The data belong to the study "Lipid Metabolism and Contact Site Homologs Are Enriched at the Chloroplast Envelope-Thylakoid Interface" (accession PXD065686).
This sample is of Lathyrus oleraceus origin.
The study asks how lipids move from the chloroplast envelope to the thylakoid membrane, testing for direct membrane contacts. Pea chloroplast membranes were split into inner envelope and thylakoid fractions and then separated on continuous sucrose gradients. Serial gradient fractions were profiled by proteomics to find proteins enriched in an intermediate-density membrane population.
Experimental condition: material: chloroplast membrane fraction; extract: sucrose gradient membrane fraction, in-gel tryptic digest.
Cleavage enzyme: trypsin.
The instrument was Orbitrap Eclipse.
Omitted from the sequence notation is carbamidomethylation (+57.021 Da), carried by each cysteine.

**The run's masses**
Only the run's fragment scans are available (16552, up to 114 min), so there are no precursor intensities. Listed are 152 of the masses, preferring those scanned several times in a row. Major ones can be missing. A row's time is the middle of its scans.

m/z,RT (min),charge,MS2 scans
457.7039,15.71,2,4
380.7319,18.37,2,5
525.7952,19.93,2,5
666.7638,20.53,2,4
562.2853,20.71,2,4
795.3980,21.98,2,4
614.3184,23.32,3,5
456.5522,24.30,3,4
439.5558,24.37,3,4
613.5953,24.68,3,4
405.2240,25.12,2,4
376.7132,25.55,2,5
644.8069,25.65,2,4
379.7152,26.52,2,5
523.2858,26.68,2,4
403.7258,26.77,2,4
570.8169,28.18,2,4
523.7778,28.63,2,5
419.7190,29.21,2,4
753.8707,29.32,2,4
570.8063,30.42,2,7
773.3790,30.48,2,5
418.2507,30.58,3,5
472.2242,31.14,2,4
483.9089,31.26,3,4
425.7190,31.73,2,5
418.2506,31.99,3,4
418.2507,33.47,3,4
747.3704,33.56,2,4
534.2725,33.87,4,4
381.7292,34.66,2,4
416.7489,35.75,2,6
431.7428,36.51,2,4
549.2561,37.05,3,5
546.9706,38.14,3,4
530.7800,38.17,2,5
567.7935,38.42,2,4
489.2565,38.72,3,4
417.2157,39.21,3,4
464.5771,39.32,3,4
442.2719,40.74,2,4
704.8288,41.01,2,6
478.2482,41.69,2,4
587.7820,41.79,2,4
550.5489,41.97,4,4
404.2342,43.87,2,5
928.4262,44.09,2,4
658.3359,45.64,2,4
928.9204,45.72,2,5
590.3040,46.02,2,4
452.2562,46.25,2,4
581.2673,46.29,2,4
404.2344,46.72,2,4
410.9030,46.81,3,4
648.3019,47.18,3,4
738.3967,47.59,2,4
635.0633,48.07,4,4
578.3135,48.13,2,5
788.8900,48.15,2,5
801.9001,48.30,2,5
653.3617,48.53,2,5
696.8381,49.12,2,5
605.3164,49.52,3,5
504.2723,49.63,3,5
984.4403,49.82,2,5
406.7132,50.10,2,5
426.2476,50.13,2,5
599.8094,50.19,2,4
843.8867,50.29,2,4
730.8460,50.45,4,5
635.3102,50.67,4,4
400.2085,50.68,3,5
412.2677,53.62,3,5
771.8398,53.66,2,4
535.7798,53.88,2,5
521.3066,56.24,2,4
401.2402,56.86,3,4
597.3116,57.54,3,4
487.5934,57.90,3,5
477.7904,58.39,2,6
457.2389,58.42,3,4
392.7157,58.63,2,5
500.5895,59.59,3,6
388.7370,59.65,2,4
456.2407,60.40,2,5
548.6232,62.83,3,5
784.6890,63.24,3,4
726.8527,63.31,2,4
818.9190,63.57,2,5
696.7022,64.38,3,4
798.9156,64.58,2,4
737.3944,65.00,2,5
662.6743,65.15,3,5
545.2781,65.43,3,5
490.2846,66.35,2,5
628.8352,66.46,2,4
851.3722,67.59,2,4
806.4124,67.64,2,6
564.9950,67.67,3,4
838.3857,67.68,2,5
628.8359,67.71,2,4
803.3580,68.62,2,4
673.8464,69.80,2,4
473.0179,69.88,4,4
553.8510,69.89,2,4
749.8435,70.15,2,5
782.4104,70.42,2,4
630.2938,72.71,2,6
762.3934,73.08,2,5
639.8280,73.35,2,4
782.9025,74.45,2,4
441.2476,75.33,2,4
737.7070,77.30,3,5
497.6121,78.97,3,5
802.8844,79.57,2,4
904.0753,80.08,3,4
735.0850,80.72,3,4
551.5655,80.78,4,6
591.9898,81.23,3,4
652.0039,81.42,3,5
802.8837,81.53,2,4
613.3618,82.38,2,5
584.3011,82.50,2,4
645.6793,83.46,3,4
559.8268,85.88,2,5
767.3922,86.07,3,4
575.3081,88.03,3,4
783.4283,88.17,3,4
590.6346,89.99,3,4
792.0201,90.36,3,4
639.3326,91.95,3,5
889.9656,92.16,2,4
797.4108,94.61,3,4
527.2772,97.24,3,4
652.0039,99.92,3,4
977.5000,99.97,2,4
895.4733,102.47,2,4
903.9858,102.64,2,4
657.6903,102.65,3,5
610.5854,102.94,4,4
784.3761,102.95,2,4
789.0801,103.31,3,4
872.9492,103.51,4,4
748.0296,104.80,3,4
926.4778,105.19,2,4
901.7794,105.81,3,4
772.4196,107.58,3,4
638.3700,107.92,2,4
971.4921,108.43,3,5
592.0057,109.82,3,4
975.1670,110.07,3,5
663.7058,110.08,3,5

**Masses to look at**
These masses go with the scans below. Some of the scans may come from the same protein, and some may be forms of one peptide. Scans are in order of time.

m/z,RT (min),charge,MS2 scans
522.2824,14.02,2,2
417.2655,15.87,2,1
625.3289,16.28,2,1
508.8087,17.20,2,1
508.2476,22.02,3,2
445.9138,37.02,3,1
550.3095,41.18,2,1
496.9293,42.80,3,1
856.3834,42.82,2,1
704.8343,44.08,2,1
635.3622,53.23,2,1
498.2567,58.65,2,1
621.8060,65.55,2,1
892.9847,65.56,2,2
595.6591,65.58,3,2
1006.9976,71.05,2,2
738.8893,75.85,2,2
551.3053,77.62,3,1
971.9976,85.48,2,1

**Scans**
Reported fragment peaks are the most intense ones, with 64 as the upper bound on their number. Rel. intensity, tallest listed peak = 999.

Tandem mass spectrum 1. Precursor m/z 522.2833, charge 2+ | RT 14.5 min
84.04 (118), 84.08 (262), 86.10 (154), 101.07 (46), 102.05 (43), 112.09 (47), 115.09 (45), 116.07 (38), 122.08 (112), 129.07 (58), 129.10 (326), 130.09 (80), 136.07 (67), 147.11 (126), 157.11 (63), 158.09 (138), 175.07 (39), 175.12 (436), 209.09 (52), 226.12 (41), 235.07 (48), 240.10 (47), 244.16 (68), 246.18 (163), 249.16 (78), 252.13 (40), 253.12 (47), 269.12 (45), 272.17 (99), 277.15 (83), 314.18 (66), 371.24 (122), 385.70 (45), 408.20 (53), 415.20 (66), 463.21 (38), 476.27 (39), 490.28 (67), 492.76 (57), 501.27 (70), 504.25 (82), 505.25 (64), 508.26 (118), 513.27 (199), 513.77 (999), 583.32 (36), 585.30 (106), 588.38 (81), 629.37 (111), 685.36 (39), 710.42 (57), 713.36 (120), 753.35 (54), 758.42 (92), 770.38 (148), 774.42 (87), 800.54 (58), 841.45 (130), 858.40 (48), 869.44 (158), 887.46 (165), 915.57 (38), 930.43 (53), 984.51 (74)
Leading candidate: REEGLQGVR
Estimated probability: 0.99
Peak identities:
y1	175.12
y6	629.37
y7	758.42
y8	887.46
b3	415.20
b5	585.30
b6	713.36
b7	770.38
b7^2	385.70
b8	869.44
y1-H2O	157.11
y1-NH3	158.09
y3-NH3	314.18
b2-NH3	269.12
b7-NH3	753.35
a6	685.36
a8	841.45
precursor-H2O^2	513.27
precursor-NH3^2	513.77
Imm-E-H2O	84.04
Imm-L/I	86.10
Imm-Q	101.07
Imm-E	102.05
Imm-R-NH3	112.09

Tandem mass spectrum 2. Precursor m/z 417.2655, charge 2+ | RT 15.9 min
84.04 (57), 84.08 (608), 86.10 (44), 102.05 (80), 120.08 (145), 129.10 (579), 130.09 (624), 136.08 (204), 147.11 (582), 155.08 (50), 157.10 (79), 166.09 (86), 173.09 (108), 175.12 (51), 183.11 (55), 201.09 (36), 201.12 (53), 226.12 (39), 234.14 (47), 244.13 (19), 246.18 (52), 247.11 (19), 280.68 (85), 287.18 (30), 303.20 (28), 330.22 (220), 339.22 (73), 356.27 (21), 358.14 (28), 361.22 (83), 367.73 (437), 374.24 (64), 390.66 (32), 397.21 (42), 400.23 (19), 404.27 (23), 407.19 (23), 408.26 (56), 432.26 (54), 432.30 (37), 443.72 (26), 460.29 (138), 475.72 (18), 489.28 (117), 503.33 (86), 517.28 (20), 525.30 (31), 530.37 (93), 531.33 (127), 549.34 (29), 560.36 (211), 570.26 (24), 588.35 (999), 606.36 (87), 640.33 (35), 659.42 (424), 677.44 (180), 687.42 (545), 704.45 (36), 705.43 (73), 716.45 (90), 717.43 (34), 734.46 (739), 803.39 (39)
Leading candidate: VGFKVGVK
Estimated probability: 0.99
Peak identities:
y1	147.11
y2	246.18
y3	303.20
y5	530.37
y6	677.44
y6^2	339.22
y7	734.46
y7^2	367.73
b2	157.10
b4	432.26
b5	531.33
b6	588.35
b7	687.42
y1-NH3	130.09
y7-NH3	717.43
a2	129.10
a4	404.27
a5	503.33
a6	560.36
a7	659.42
precursor-H2O^2	408.26
Imm-K-NH3	84.08
Imm-F	120.08

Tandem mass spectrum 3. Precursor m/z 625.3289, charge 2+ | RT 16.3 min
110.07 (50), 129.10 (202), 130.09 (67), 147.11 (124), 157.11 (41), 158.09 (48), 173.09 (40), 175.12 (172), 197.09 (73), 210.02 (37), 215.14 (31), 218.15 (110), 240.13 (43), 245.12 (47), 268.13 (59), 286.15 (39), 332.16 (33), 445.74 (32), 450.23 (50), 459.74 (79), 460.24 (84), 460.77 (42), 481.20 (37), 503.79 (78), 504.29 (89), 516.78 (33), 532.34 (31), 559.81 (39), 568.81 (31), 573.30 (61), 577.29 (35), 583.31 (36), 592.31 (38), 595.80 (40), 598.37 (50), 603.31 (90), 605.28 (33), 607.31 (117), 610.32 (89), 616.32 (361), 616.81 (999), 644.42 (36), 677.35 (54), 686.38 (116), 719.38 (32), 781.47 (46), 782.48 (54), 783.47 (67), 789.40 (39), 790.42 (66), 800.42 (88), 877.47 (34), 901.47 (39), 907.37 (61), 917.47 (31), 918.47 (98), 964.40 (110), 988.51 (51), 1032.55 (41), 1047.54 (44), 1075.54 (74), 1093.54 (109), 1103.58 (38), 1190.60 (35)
Leading candidate: RESSILNTSSR
Estimated probability: 0.99
Peak identities:
y1	175.12
y4	450.23
y6	677.35
y8	877.47
y10	1093.54
b2	286.15
b5	573.30
b6	686.38
b7	800.42
b8	901.47
b9	988.51
b10	1075.54
y1-H2O	157.11
y1-NH3	158.09
y2-NH3	245.12
y3-NH3	332.16
a10	1047.54
precursor-H2O^2	616.32
precursor-NH3^2	616.81

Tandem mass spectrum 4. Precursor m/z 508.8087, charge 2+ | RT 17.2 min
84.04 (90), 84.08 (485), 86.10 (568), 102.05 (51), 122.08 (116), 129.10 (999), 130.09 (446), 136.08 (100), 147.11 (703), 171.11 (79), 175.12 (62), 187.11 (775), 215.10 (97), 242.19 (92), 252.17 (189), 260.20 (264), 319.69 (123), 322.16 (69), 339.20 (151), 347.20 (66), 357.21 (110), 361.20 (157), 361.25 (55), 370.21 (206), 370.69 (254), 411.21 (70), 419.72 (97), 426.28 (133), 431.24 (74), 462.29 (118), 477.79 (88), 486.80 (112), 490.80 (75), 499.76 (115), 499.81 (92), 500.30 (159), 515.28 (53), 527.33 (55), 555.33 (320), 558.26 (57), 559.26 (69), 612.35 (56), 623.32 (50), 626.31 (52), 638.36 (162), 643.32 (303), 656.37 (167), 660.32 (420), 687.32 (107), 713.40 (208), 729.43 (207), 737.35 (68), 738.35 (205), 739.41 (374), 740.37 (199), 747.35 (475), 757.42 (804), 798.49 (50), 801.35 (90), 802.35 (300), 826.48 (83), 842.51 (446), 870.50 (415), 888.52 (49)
Leading candidate: RAVVETTLK
Estimated probability: 0.99
Peak identities:
y1	147.11
y2	260.20
y3	361.25
y4	462.29
b4	426.28
b5	555.33
b6	656.37
b7	757.42
b8	870.50
y1-H2O	129.10
y1-NH3	130.09
y2-H2O	242.19
b6-H2O	638.36
b6-H2O^2	319.69
b7-H2O	739.41
b7-H2O^2	370.21
a5	527.33
a7	729.43
a8	842.51
precursor-H2O^2	499.81
precursor-NH3^2	500.30
int. AV	171.11
Imm-E-H2O	84.04
Imm-K-NH3	84.08
Imm-L/I	86.10
Imm-E	102.05

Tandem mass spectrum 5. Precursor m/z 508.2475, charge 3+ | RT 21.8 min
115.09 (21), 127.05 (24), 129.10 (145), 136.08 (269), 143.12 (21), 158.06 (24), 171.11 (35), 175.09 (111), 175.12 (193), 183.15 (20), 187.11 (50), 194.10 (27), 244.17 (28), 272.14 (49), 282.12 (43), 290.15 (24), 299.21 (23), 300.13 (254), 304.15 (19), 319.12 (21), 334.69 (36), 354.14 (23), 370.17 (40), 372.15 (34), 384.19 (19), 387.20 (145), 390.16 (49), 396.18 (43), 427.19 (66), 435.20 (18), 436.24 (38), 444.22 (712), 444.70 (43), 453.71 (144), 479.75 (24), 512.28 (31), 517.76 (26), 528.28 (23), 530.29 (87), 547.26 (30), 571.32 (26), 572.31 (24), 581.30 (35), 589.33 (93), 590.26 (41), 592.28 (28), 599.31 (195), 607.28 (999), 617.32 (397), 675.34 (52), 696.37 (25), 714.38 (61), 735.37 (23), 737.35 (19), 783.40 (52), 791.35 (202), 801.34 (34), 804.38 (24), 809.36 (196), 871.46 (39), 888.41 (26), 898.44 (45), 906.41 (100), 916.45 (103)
Leading candidate: no reliable match

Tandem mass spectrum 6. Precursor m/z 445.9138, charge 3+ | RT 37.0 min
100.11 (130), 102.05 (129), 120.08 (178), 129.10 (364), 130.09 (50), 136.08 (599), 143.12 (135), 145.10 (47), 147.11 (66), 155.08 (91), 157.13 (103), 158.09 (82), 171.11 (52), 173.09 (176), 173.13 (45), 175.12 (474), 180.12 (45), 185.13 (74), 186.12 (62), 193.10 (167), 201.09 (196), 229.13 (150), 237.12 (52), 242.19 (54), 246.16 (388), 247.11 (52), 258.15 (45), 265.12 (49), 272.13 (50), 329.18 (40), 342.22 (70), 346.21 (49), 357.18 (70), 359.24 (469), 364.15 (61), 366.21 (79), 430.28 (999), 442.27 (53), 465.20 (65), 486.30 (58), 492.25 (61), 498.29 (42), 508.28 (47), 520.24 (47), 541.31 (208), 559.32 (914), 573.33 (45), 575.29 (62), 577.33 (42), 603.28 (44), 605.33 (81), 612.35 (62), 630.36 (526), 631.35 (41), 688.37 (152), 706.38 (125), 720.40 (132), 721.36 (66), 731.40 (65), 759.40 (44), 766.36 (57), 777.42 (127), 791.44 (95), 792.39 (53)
Leading candidate: unidentified

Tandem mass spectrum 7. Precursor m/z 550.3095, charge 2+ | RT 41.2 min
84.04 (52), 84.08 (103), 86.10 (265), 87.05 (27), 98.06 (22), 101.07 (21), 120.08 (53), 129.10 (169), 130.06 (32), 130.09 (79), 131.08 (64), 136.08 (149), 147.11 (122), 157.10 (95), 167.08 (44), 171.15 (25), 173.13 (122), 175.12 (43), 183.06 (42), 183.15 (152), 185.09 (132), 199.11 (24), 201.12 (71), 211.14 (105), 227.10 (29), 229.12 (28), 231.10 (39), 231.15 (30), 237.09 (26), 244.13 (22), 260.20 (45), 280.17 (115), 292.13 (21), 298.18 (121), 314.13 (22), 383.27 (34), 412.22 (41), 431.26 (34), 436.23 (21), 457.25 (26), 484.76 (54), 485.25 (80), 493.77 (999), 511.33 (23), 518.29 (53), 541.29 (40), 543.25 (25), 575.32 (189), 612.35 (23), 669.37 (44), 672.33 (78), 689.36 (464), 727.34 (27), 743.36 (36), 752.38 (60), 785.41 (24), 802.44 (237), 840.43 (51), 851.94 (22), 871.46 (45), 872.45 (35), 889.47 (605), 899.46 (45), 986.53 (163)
Leading candidate: LPSINGSGNLK
Estimated probability: 0.99
Peak identities:
y1	147.11
y2	260.20
y4	431.26
y5	518.29
y6	575.32
y7	689.36
y8	802.44
y9	889.47
y10	986.53
y10^2	493.77
b2	211.14
b3	298.18
b9	840.43
y1-H2O	129.10
y1-NH3	130.09
y7-NH3	672.33
y8-NH3	785.41
y9-H2O	871.46
y9-NH3	872.45
y9-H2O^2	436.23
y10-H2O^2	484.76
y10-NH3^2	485.25
b3-H2O	280.17
a2	183.15
int. PS-CO	157.10
int. PS-H2O	167.08
int. SI-CO	173.13
int. PS	185.09
int. SI	201.12
int. PSIN	412.22
Imm-K-NH3	84.08
Imm-L/I	86.10
Imm-N	87.05

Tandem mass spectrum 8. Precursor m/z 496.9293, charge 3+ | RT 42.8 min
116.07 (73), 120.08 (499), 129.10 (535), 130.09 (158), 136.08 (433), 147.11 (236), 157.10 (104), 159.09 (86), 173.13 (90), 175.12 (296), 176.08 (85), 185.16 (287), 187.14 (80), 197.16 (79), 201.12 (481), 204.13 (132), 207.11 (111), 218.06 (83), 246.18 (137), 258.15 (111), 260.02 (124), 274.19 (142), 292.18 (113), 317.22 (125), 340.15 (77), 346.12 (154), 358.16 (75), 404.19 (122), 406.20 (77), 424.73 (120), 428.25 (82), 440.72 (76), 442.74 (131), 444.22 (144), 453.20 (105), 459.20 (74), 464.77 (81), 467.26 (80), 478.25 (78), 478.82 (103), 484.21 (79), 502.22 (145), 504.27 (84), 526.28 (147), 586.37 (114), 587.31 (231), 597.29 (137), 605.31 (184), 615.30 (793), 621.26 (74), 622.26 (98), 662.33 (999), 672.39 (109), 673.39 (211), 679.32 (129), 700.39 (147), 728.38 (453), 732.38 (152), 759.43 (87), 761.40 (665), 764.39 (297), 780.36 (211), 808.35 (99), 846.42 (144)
Leading candidate: KEDEIIVGCQLGK
Estimated probability: 0.99
Peak identities:
y1	147.11
y2	204.13
y3	317.22
y5	605.31
y6	662.33
y7	761.40
b2	258.15
b4	502.22
b5	615.30
b6	728.38
b8^2	442.74
y1-H2O	129.10
y1-NH3	130.09
y4-NH3	428.25
b4-H2O	484.21
b5-H2O	597.29
a5	587.31
a6	700.39
int. DEI-H2O	340.15
int. GCQ	346.12
int. DEI	358.16
int. GCQL	459.20

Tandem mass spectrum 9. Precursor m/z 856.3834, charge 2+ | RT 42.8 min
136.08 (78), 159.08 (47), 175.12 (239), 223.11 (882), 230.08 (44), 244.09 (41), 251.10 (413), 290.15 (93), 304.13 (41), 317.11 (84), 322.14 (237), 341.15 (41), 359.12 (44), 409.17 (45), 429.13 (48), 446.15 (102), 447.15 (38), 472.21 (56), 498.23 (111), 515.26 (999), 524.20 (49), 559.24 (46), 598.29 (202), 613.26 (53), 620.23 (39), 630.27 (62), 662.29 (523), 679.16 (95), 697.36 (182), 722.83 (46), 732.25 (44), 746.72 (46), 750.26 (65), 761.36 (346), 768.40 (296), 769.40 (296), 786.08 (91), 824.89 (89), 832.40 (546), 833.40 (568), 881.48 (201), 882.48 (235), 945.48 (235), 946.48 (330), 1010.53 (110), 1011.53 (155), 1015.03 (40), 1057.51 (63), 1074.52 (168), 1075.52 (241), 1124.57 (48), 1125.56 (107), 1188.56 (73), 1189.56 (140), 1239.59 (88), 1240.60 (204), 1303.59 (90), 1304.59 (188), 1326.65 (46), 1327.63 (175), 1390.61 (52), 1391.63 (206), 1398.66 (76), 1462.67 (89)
Leading candidate: SYASN(+0.98)NELAVM(+15.99)PQDR
Estimated probability: 0.80
Other candidates: SYASNN(+0.98)ELAVM(+15.99)PQDR (confidence 0.20)
Peak identities (top candidate):
y1	175.12
y2	290.15
y4	515.26
y5	662.29
y6	761.36
y7	832.40
y8	945.48
y9	1074.52
y10	1188.56
y11	1303.59
y12	1390.61
b2	251.10
b3	322.14
b4	409.17
b5	524.20
y4-NH3	498.23
y5-CH4SO	598.29
y7-CH4SO	768.40
y8-CH4SO	881.48
y9-CH4SO	1010.53
y10-CH4SO	1124.57
y11-CH4SO	1239.59
b3-H2O	304.13
b6-H2O	620.23
b7-NH3	750.26
a2	223.11
int. AS	159.08
int. N(+0.98)N	230.08
int. NE	244.09
int. SN(+0.98)N	317.11
int. N(+0.98)NE	359.12
int. SN(+0.98)NE	446.15
Imm-Y	136.08
y7-CH4SO+i	769.40
y7+i	833.40

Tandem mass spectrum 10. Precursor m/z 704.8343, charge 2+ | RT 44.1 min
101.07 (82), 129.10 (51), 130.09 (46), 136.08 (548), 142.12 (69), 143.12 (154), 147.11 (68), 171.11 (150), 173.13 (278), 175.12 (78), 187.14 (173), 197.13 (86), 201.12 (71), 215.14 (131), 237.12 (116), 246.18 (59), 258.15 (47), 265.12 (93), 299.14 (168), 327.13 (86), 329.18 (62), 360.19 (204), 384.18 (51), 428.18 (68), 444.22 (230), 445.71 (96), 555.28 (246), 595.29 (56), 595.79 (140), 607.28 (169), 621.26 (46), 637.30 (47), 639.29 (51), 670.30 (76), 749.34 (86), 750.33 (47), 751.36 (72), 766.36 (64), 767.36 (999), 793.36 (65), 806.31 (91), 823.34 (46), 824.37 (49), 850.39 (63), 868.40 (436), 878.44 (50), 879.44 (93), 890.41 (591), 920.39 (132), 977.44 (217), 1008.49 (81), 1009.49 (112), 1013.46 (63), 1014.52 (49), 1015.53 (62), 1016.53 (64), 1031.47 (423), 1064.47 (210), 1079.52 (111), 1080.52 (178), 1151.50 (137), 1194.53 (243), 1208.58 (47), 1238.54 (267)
Leading candidate: no peptide assigned

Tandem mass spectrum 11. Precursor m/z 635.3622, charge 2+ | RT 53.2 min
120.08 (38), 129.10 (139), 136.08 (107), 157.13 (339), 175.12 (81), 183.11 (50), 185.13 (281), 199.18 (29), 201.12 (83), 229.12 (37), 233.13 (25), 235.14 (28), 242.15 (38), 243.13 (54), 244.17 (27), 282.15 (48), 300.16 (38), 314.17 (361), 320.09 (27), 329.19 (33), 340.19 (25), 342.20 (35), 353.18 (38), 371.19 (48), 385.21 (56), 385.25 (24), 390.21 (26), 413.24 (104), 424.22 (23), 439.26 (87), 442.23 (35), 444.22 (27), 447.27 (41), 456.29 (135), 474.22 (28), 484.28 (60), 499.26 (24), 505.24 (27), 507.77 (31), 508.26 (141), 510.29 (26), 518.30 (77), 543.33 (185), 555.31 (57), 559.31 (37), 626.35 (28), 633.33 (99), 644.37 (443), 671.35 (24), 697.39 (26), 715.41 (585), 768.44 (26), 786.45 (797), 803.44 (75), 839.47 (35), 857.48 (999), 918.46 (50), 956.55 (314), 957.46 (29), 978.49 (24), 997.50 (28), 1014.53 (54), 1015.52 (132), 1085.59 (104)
Leading candidate: ALEVAAATSPIAR
Estimated probability: 0.99
Peak identities:
y1	175.12
y4	456.29
y5	543.33
y6	644.37
y7	715.41
y8	786.45
y9	857.48
y10	956.55
y11	1085.59
b2	185.13
b3	314.17
b4	413.24
b5	484.28
b6	555.31
b7	626.35
y4-NH3	439.26
y7-H2O	697.39
y8-H2O	768.44
y9-H2O	839.47
a2	157.13
int. EV-CO	201.12
int. EV	229.12
int. VAA	242.15
int. LE	243.13
int. EVA-H2O	282.15
int. EVA	300.16
int. LEV	342.20
int. EVAA	371.19

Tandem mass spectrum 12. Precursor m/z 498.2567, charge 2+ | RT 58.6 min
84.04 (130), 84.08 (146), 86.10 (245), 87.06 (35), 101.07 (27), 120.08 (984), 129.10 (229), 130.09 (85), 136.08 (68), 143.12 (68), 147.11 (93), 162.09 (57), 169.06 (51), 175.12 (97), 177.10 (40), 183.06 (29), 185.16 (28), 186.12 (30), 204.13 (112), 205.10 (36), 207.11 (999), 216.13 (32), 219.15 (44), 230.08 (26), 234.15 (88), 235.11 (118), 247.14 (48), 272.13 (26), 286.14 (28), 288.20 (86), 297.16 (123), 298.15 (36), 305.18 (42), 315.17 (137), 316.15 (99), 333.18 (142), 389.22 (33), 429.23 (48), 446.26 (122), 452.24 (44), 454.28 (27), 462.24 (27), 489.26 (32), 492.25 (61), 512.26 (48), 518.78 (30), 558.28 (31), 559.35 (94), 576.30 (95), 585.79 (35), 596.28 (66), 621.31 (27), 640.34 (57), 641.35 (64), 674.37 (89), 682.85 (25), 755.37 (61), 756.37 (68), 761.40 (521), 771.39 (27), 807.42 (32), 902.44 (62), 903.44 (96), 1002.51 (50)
Leading candidate: SFSDIIEGK
Estimated probability: 0.99
Peak identities:
y1	147.11
y2	204.13
y3	333.18
y4	446.26
y5	559.35
y6	674.37
y7	761.40
b2	235.11
y1-H2O	129.10
y1-NH3	130.09
y2-H2O	186.12
y3-H2O	315.17
y3-NH3	316.15
y4-NH3	429.23
a2	207.11
precursor-H2O^2	489.26
Imm-E-H2O	84.04
Imm-K-NH3	84.08
Imm-L/I	86.10
Imm-F	120.08

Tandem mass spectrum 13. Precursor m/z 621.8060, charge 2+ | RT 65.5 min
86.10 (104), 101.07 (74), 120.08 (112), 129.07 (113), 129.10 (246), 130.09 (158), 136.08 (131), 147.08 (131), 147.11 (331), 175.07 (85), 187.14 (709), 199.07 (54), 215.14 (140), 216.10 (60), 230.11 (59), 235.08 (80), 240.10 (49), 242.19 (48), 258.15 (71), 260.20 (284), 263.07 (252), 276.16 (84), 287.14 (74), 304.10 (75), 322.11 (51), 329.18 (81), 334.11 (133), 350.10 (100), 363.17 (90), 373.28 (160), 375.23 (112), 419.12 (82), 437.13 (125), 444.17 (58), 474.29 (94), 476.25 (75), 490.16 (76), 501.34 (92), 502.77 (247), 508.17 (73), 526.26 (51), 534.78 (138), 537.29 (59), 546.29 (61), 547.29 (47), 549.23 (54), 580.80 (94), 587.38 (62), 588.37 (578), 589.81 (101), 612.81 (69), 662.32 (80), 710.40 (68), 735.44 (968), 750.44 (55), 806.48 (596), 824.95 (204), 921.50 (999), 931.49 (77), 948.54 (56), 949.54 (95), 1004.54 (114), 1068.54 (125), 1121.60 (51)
Leading candidate: SSM(+15.99)DAFSQILK
Estimated probability: 0.99
Peak identities:
y1	147.11
y2	260.20
y3	373.28
y4	501.34
y5	588.37
y6	735.44
y7	806.48
y8	921.50
y9	1068.54
y9^2	534.78
b2	175.07
b3	322.11
b4	437.13
b5	508.17
y1-H2O	129.10
y1-NH3	130.09
y2-H2O	242.19
y9-CH4SO	1004.54
y9-CH4SO^2	502.77
y9-NH3^2	526.26
b3-H2O	304.10
b4-H2O	419.12
b5-CH4SO	444.17
b5-H2O	490.16
a2	147.08
precursor-CH4SO^2	589.81
precursor-H2O^2	612.81
int. SQ	216.10
int. SM(+15.99)	235.08
int. M(+15.99)D	263.07
int. SQI	329.18
int. M(+15.99)DA	334.11
int. SM(+15.99)D	350.10
int. FSQ	363.17
int. FSQI	476.25
Imm-L/I	86.10
Imm-Q	101.07
Imm-F	120.08
Probably co-isolated: TLTQGLKGDPTYLVVEK, 3+, precursor 621.35. Ions: b2 215.14, y2 276.16, y3 375.23, y4 474.29, y5 587.38, y6 750.44, y8 948.54

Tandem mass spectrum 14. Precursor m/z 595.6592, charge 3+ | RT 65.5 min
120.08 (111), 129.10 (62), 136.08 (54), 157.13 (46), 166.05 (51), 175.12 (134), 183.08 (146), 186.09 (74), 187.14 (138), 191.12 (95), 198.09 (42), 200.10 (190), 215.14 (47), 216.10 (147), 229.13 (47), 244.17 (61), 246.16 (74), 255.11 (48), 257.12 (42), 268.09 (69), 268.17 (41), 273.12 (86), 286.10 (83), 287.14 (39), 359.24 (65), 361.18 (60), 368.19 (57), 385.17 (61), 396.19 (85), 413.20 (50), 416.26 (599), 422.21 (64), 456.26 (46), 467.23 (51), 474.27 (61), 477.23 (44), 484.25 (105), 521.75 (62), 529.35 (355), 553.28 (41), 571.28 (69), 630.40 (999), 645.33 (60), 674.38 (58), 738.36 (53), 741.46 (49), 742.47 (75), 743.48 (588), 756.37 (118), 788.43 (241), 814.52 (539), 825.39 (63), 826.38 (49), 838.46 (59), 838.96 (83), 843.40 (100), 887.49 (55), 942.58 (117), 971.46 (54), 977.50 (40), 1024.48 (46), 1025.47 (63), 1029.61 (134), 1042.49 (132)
Leading candidate: AQGGGLSGQSQAITLGIAR
Estimated probability: 0.99
Peak identities:
y1	175.12
y2	246.16
y3	359.24
y4	416.26
y5	529.35
y6	630.40
y7	743.48
y8	814.52
y9	942.58
y10	1029.61
b2	200.10
b3	257.12
b6	484.25
b7	571.28
b9	756.37
b10	843.40
b11	971.46
b12	1042.49
b2-NH3	183.08
b6-NH3	467.23
b7-H2O	553.28
b9-H2O	738.36
b10-H2O	825.39
b12-H2O	1024.48
b12-NH3	1025.47
a3	229.13
a6	456.26
int. QG	186.09
int. IT-CO	187.14
int. QS-H2O	198.09
int. IT	215.14
int. QS	216.10
int. SGQ-H2O	255.11
int. SGQ	273.12
int. SQA	287.14

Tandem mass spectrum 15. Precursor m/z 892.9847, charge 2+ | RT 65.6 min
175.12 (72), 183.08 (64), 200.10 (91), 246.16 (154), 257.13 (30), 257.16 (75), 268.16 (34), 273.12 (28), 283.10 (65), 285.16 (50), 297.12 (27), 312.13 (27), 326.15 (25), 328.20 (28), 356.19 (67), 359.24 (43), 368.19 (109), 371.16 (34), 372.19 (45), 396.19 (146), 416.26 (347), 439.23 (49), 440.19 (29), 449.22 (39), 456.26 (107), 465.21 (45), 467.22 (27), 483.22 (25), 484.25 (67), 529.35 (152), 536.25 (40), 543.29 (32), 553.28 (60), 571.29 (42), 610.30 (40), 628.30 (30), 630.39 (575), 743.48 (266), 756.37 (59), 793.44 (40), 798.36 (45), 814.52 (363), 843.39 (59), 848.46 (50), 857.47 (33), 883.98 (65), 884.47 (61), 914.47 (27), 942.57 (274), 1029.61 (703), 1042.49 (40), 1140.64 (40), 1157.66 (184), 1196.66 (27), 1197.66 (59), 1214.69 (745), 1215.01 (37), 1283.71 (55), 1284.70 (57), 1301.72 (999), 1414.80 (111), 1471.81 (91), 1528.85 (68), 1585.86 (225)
Same neutral mass as scan 14, in a different charge state and at about the same time. Shared peaks include scan 14's y3, y4, y5, y6, y7, y8, y9 and y10.
Leading candidate: AQGGGLSGQSQAITLGIAR
Estimated probability: 0.99
Peak identities:
y1	175.12
y2	246.16
y3	359.24
y4	416.26
y5	529.35
y6	630.39
y7	743.48
y8	814.52
y9	942.57
y10	1029.61
y11	1157.66
y12	1214.69
y13	1301.72
y14	1414.80
y15	1471.81
y16	1528.85
y17	1585.86
y17^2	793.44
y18^2	857.47
b2	200.10
b3	257.13
b5	371.16
b6	484.25
b7	571.29
b8	628.30
b9	756.37
b10	843.39
b12	1042.49
y11-NH3	1140.64
y12-H2O	1196.66
y12-NH3	1197.66
y13-H2O	1283.71
y13-NH3	1284.70
y18-H2O^2	848.46
b2-NH3	183.08
b4-NH3	297.12
b6-NH3	467.22
b7-H2O	553.28
b8-H2O	610.30
a6	456.26
a7	543.29
precursor-H2O^2	883.98
precursor-NH3^2	884.47
int. SGQ	273.12
int. GGGL	285.16

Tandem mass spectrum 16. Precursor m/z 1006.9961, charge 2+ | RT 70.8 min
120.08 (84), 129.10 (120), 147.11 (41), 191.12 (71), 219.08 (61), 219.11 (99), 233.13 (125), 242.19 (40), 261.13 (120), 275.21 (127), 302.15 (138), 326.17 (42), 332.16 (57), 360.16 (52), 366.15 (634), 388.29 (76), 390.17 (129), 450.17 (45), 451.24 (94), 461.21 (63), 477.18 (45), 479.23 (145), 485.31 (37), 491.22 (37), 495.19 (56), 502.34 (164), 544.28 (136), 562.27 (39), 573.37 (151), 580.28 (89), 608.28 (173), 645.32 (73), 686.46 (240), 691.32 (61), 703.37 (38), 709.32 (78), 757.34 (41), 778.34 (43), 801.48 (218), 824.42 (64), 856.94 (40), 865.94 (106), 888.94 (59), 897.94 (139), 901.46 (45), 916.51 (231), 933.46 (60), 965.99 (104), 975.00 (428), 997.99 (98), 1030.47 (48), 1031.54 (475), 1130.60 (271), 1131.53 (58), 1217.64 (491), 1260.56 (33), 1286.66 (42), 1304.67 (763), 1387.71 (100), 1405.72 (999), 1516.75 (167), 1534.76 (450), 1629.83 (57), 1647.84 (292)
Leading candidate: FAM(+15.99)LETSSVDDDLANLKK
Estimated probability: 0.99
Peak identities:
y1	147.11
y2	275.21
y3	388.29
y4	502.34
y5	573.37
y6	686.46
y7	801.48
y8	916.51
y9	1031.54
y10	1130.60
y11	1217.64
y12	1304.67
y13	1405.72
y13^2	703.37
y14	1534.76
y15	1647.84
y15^2	824.42
y16^2	897.94
y17^2	933.46
b2	219.11
b3	366.15
b4	479.23
b5	608.28
b6	709.32
y1-H2O	129.10
y4-NH3	485.31
y12-H2O	1286.66
y13-H2O	1387.71
y14-H2O	1516.75
y15-H2O	1629.83
y16-CH4SO^2	865.94
y16-H2O^2	888.94
y17-CH4SO^2	901.46
b3-CH4SO	302.15
b5-CH4SO	544.28
b6-CH4SO	645.32
b6-H2O	691.32
b7-H2O	778.34
a2	191.12
a4	451.24
a5	580.28
precursor-CH4SO^2	975.00
precursor-H2O^2	997.99
int. AM(+15.99)	219.08
int. M(+15.99)L-CO	233.13
int. LK	242.19
int. M(+15.99)L	261.13
int. AM(+15.99)L	332.16
int. M(+15.99)LE	390.17
int. AM(+15.99)LE	461.21
int. M(+15.99)LET	491.22
Imm-F	120.08

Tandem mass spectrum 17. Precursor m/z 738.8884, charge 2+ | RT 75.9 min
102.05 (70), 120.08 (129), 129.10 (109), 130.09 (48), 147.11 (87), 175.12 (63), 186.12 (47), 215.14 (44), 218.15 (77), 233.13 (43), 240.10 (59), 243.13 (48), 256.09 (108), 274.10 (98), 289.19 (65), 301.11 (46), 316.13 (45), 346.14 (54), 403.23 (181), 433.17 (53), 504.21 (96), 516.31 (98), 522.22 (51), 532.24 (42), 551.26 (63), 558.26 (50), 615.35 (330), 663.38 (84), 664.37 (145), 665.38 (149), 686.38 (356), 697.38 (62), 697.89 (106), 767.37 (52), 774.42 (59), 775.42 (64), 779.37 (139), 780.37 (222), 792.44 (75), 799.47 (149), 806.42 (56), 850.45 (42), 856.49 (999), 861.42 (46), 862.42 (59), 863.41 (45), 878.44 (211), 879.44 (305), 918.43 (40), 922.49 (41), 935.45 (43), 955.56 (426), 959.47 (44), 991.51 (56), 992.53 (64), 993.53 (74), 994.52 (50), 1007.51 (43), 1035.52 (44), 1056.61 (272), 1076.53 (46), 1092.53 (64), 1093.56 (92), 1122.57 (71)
Leading candidate: ASDFTVGLAPETLR
Estimated probability: 0.99
Peak identities:
y1	175.12
y5	615.35
y6	686.38
y7	799.47
y8	856.49
y9	955.56
y10	1056.61
b3	274.10
b5	522.22
b3-H2O	256.09
b5-H2O	504.21
int. TL	215.14
Imm-E	102.05
Imm-F	120.08
Probably co-isolated: LGEHNIDVLEGNEQFINAAK, 3+, precursor 737.71. Ions: y1 147.11, y2 218.15, y3 289.19, y4 403.23, y5 516.31, y6 663.38, b7 779.37, b8 878.44

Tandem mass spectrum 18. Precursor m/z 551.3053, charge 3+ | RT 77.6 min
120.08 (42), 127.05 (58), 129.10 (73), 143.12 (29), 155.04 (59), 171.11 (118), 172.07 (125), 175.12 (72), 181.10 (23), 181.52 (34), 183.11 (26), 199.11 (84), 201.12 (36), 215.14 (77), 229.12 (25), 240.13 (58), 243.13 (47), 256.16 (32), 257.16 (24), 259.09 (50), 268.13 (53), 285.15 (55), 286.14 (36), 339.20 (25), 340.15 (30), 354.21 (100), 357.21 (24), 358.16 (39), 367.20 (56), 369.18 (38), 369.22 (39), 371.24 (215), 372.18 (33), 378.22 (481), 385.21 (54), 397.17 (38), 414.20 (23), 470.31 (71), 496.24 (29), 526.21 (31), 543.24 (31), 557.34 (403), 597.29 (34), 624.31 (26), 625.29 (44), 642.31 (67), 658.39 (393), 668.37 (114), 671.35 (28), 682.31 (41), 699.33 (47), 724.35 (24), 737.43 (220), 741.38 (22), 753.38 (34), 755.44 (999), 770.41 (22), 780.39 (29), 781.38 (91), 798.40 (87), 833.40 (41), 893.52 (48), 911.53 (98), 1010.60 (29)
Leading candidate: GNLEEVVGVPTSVPVR
Estimated probability: 0.99
Peak identities:
y1	175.12
y3	371.24
y4	470.31
y5	557.34
y6	658.39
y7	755.44
y7^2	378.22
y9	911.53
y10	1010.60
b2	172.07
b3	285.15
b4	414.20
b5	543.24
b6	642.31
b7	741.38
b8	798.40
y3-NH3	354.21
y7-H2O	737.43
y7-H2O^2	369.22
y9-H2O	893.52
b2-NH3	155.04
b3-NH3	268.13
b4-NH3	397.17
b5-NH3	526.21
b6-NH3	625.29
b7-NH3	724.35
b8-H2O	780.39
b8-NH3	781.38
a3	257.16
int. PT-CO	171.11
int. PT-H2O	181.10
int. PT	199.11
int. EV-CO	201.12
int. LE-CO	215.14
int. EV	229.12
int. LE	243.13
int. VVG	256.16
int. EE	259.09
int. PTS	286.14
int. EEV-H2O	340.15
int. EEV	358.16
int. LEE	372.18
int. EVVG	385.21

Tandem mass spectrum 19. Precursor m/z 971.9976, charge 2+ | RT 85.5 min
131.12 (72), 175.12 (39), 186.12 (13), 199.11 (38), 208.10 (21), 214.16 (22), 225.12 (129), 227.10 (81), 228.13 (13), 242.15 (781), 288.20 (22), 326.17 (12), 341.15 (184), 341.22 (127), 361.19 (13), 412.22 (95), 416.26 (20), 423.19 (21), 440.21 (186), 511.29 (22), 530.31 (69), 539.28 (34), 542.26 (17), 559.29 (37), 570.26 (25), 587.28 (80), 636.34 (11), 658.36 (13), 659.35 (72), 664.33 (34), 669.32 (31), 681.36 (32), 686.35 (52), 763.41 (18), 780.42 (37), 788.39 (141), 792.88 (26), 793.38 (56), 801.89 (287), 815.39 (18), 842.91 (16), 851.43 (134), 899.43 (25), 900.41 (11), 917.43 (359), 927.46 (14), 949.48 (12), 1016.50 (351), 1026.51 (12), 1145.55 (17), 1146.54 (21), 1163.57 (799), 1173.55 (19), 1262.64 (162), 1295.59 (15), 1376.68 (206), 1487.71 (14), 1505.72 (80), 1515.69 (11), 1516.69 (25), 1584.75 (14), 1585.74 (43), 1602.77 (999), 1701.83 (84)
Leading candidate: LQVPENVFVEEENQLR
Estimated probability: 0.99
Peak identities:
y1	175.12
y2	288.20
y3	416.26
y4	530.31
y5	659.35
y6	788.39
y7	917.43
y8	1016.50
y9	1163.57
y10	1262.64
y11	1376.68
y12	1505.72
y13	1602.77
y13^2	801.89
y14	1701.83
y14^2	851.43
b2	242.15
b3	341.22
b6	681.36
b7	780.42
y7-H2O	899.43
y7-NH3	900.41
y9-H2O	1145.55
y9-NH3	1146.54
y12-H2O	1487.71
y13-NH3	1585.74
y13-H2O^2	792.88
y13-NH3^2	793.38
y14-NH3^2	842.91
b2-NH3	225.12
b6-NH3	664.33
b7-NH3	763.41
a2	214.16
int. PE-CO	199.11
int. PE	227.10
int. QV	228.13
int. VPE	326.17
int. PEN	341.15
int. NVF	361.19
int. VPEN	440.21
int. PENVF	587.28
int. PENVFV	686.35

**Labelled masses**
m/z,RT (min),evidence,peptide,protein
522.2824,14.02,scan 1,REEGLQGVR,ARC6 IMS domain-containing protein (A0A9D4W021)
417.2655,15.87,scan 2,VGFKVGVK,a variant or close relative of rbcL
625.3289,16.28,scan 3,RESSILNTSSR,PsbP domain-containing protein 1 (A0A9D5AUA0)
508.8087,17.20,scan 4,RAVVETTLK,ARC6 IMS domain-containing protein (A0A9D4W021)
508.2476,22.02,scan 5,not assigned,-
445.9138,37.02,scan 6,not assigned,-
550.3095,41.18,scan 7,LPSINGSGNLK,Myelin-associated oligodendrocyte basic protein (A0A9D5ATV1)
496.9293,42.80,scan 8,KEDEIIVGCQLGK,Rhodanese domain-containing protein (A0A9D4YGF7)
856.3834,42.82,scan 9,SYASN(+0.98)NELAVM(+15.99)PQDR (site uncertain),PsbP domain-containing protein 1 (A0A9D5AUA0)
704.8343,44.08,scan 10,not assigned,-
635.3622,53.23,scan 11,ALEVAAATSPIAR,Nuclease associated modular domain-containing protein (A0A9D4XM27)
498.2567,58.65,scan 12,SFSDIIEGK,rpoC1
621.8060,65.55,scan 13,SSM(+15.99)DAFSQILK,a variant or close relative of ADP/ATP translocase (A0A9D5AIV8)
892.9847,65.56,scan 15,AQGGGLSGQSQAITLGIAR,Small ribosomal subunit protein uS9c (A0A9D4W0X8)
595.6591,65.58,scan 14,AQGGGLSGQSQAITLGIAR,Small ribosomal subunit protein uS9c (A0A9D4W0X8)
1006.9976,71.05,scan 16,FAM(+15.99)LETSSVDDDLANLKK,VIPP1
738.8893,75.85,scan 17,ASDFTVGLAPETLR,Riboflavin synthase (A0A9D4X545)
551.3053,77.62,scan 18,GNLEEVVGVPTSVPVR,Rhodanese domain-containing protein (A0A9D4YGF7)
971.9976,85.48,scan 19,LQVPENVFVEEENQLR,PsbP domain-containing protein 1 (A0A9D5AUA0)

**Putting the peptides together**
- Scans 1 and 4: 2 peptides of ARC6 IMS domain-containing protein (KIW84_060142, A0A9D4W021). These scans cover residues 289-297 and 742-750 of its 794 residues.
- Scans 3, 9 and 19: 3 peptides of PsbP domain-containing protein 1 (KIW84_030677, A0A9D5AUA0). These scans cover residues 155-165, 182-196 and 222-237 of its 250 residues.
- Scans 8 and 18: 2 peptides of Rhodanese domain-containing protein (KIW84_024407, A0A9D4YGF7). These scans cover residues 64-79 and 137-149 of its 198 residues.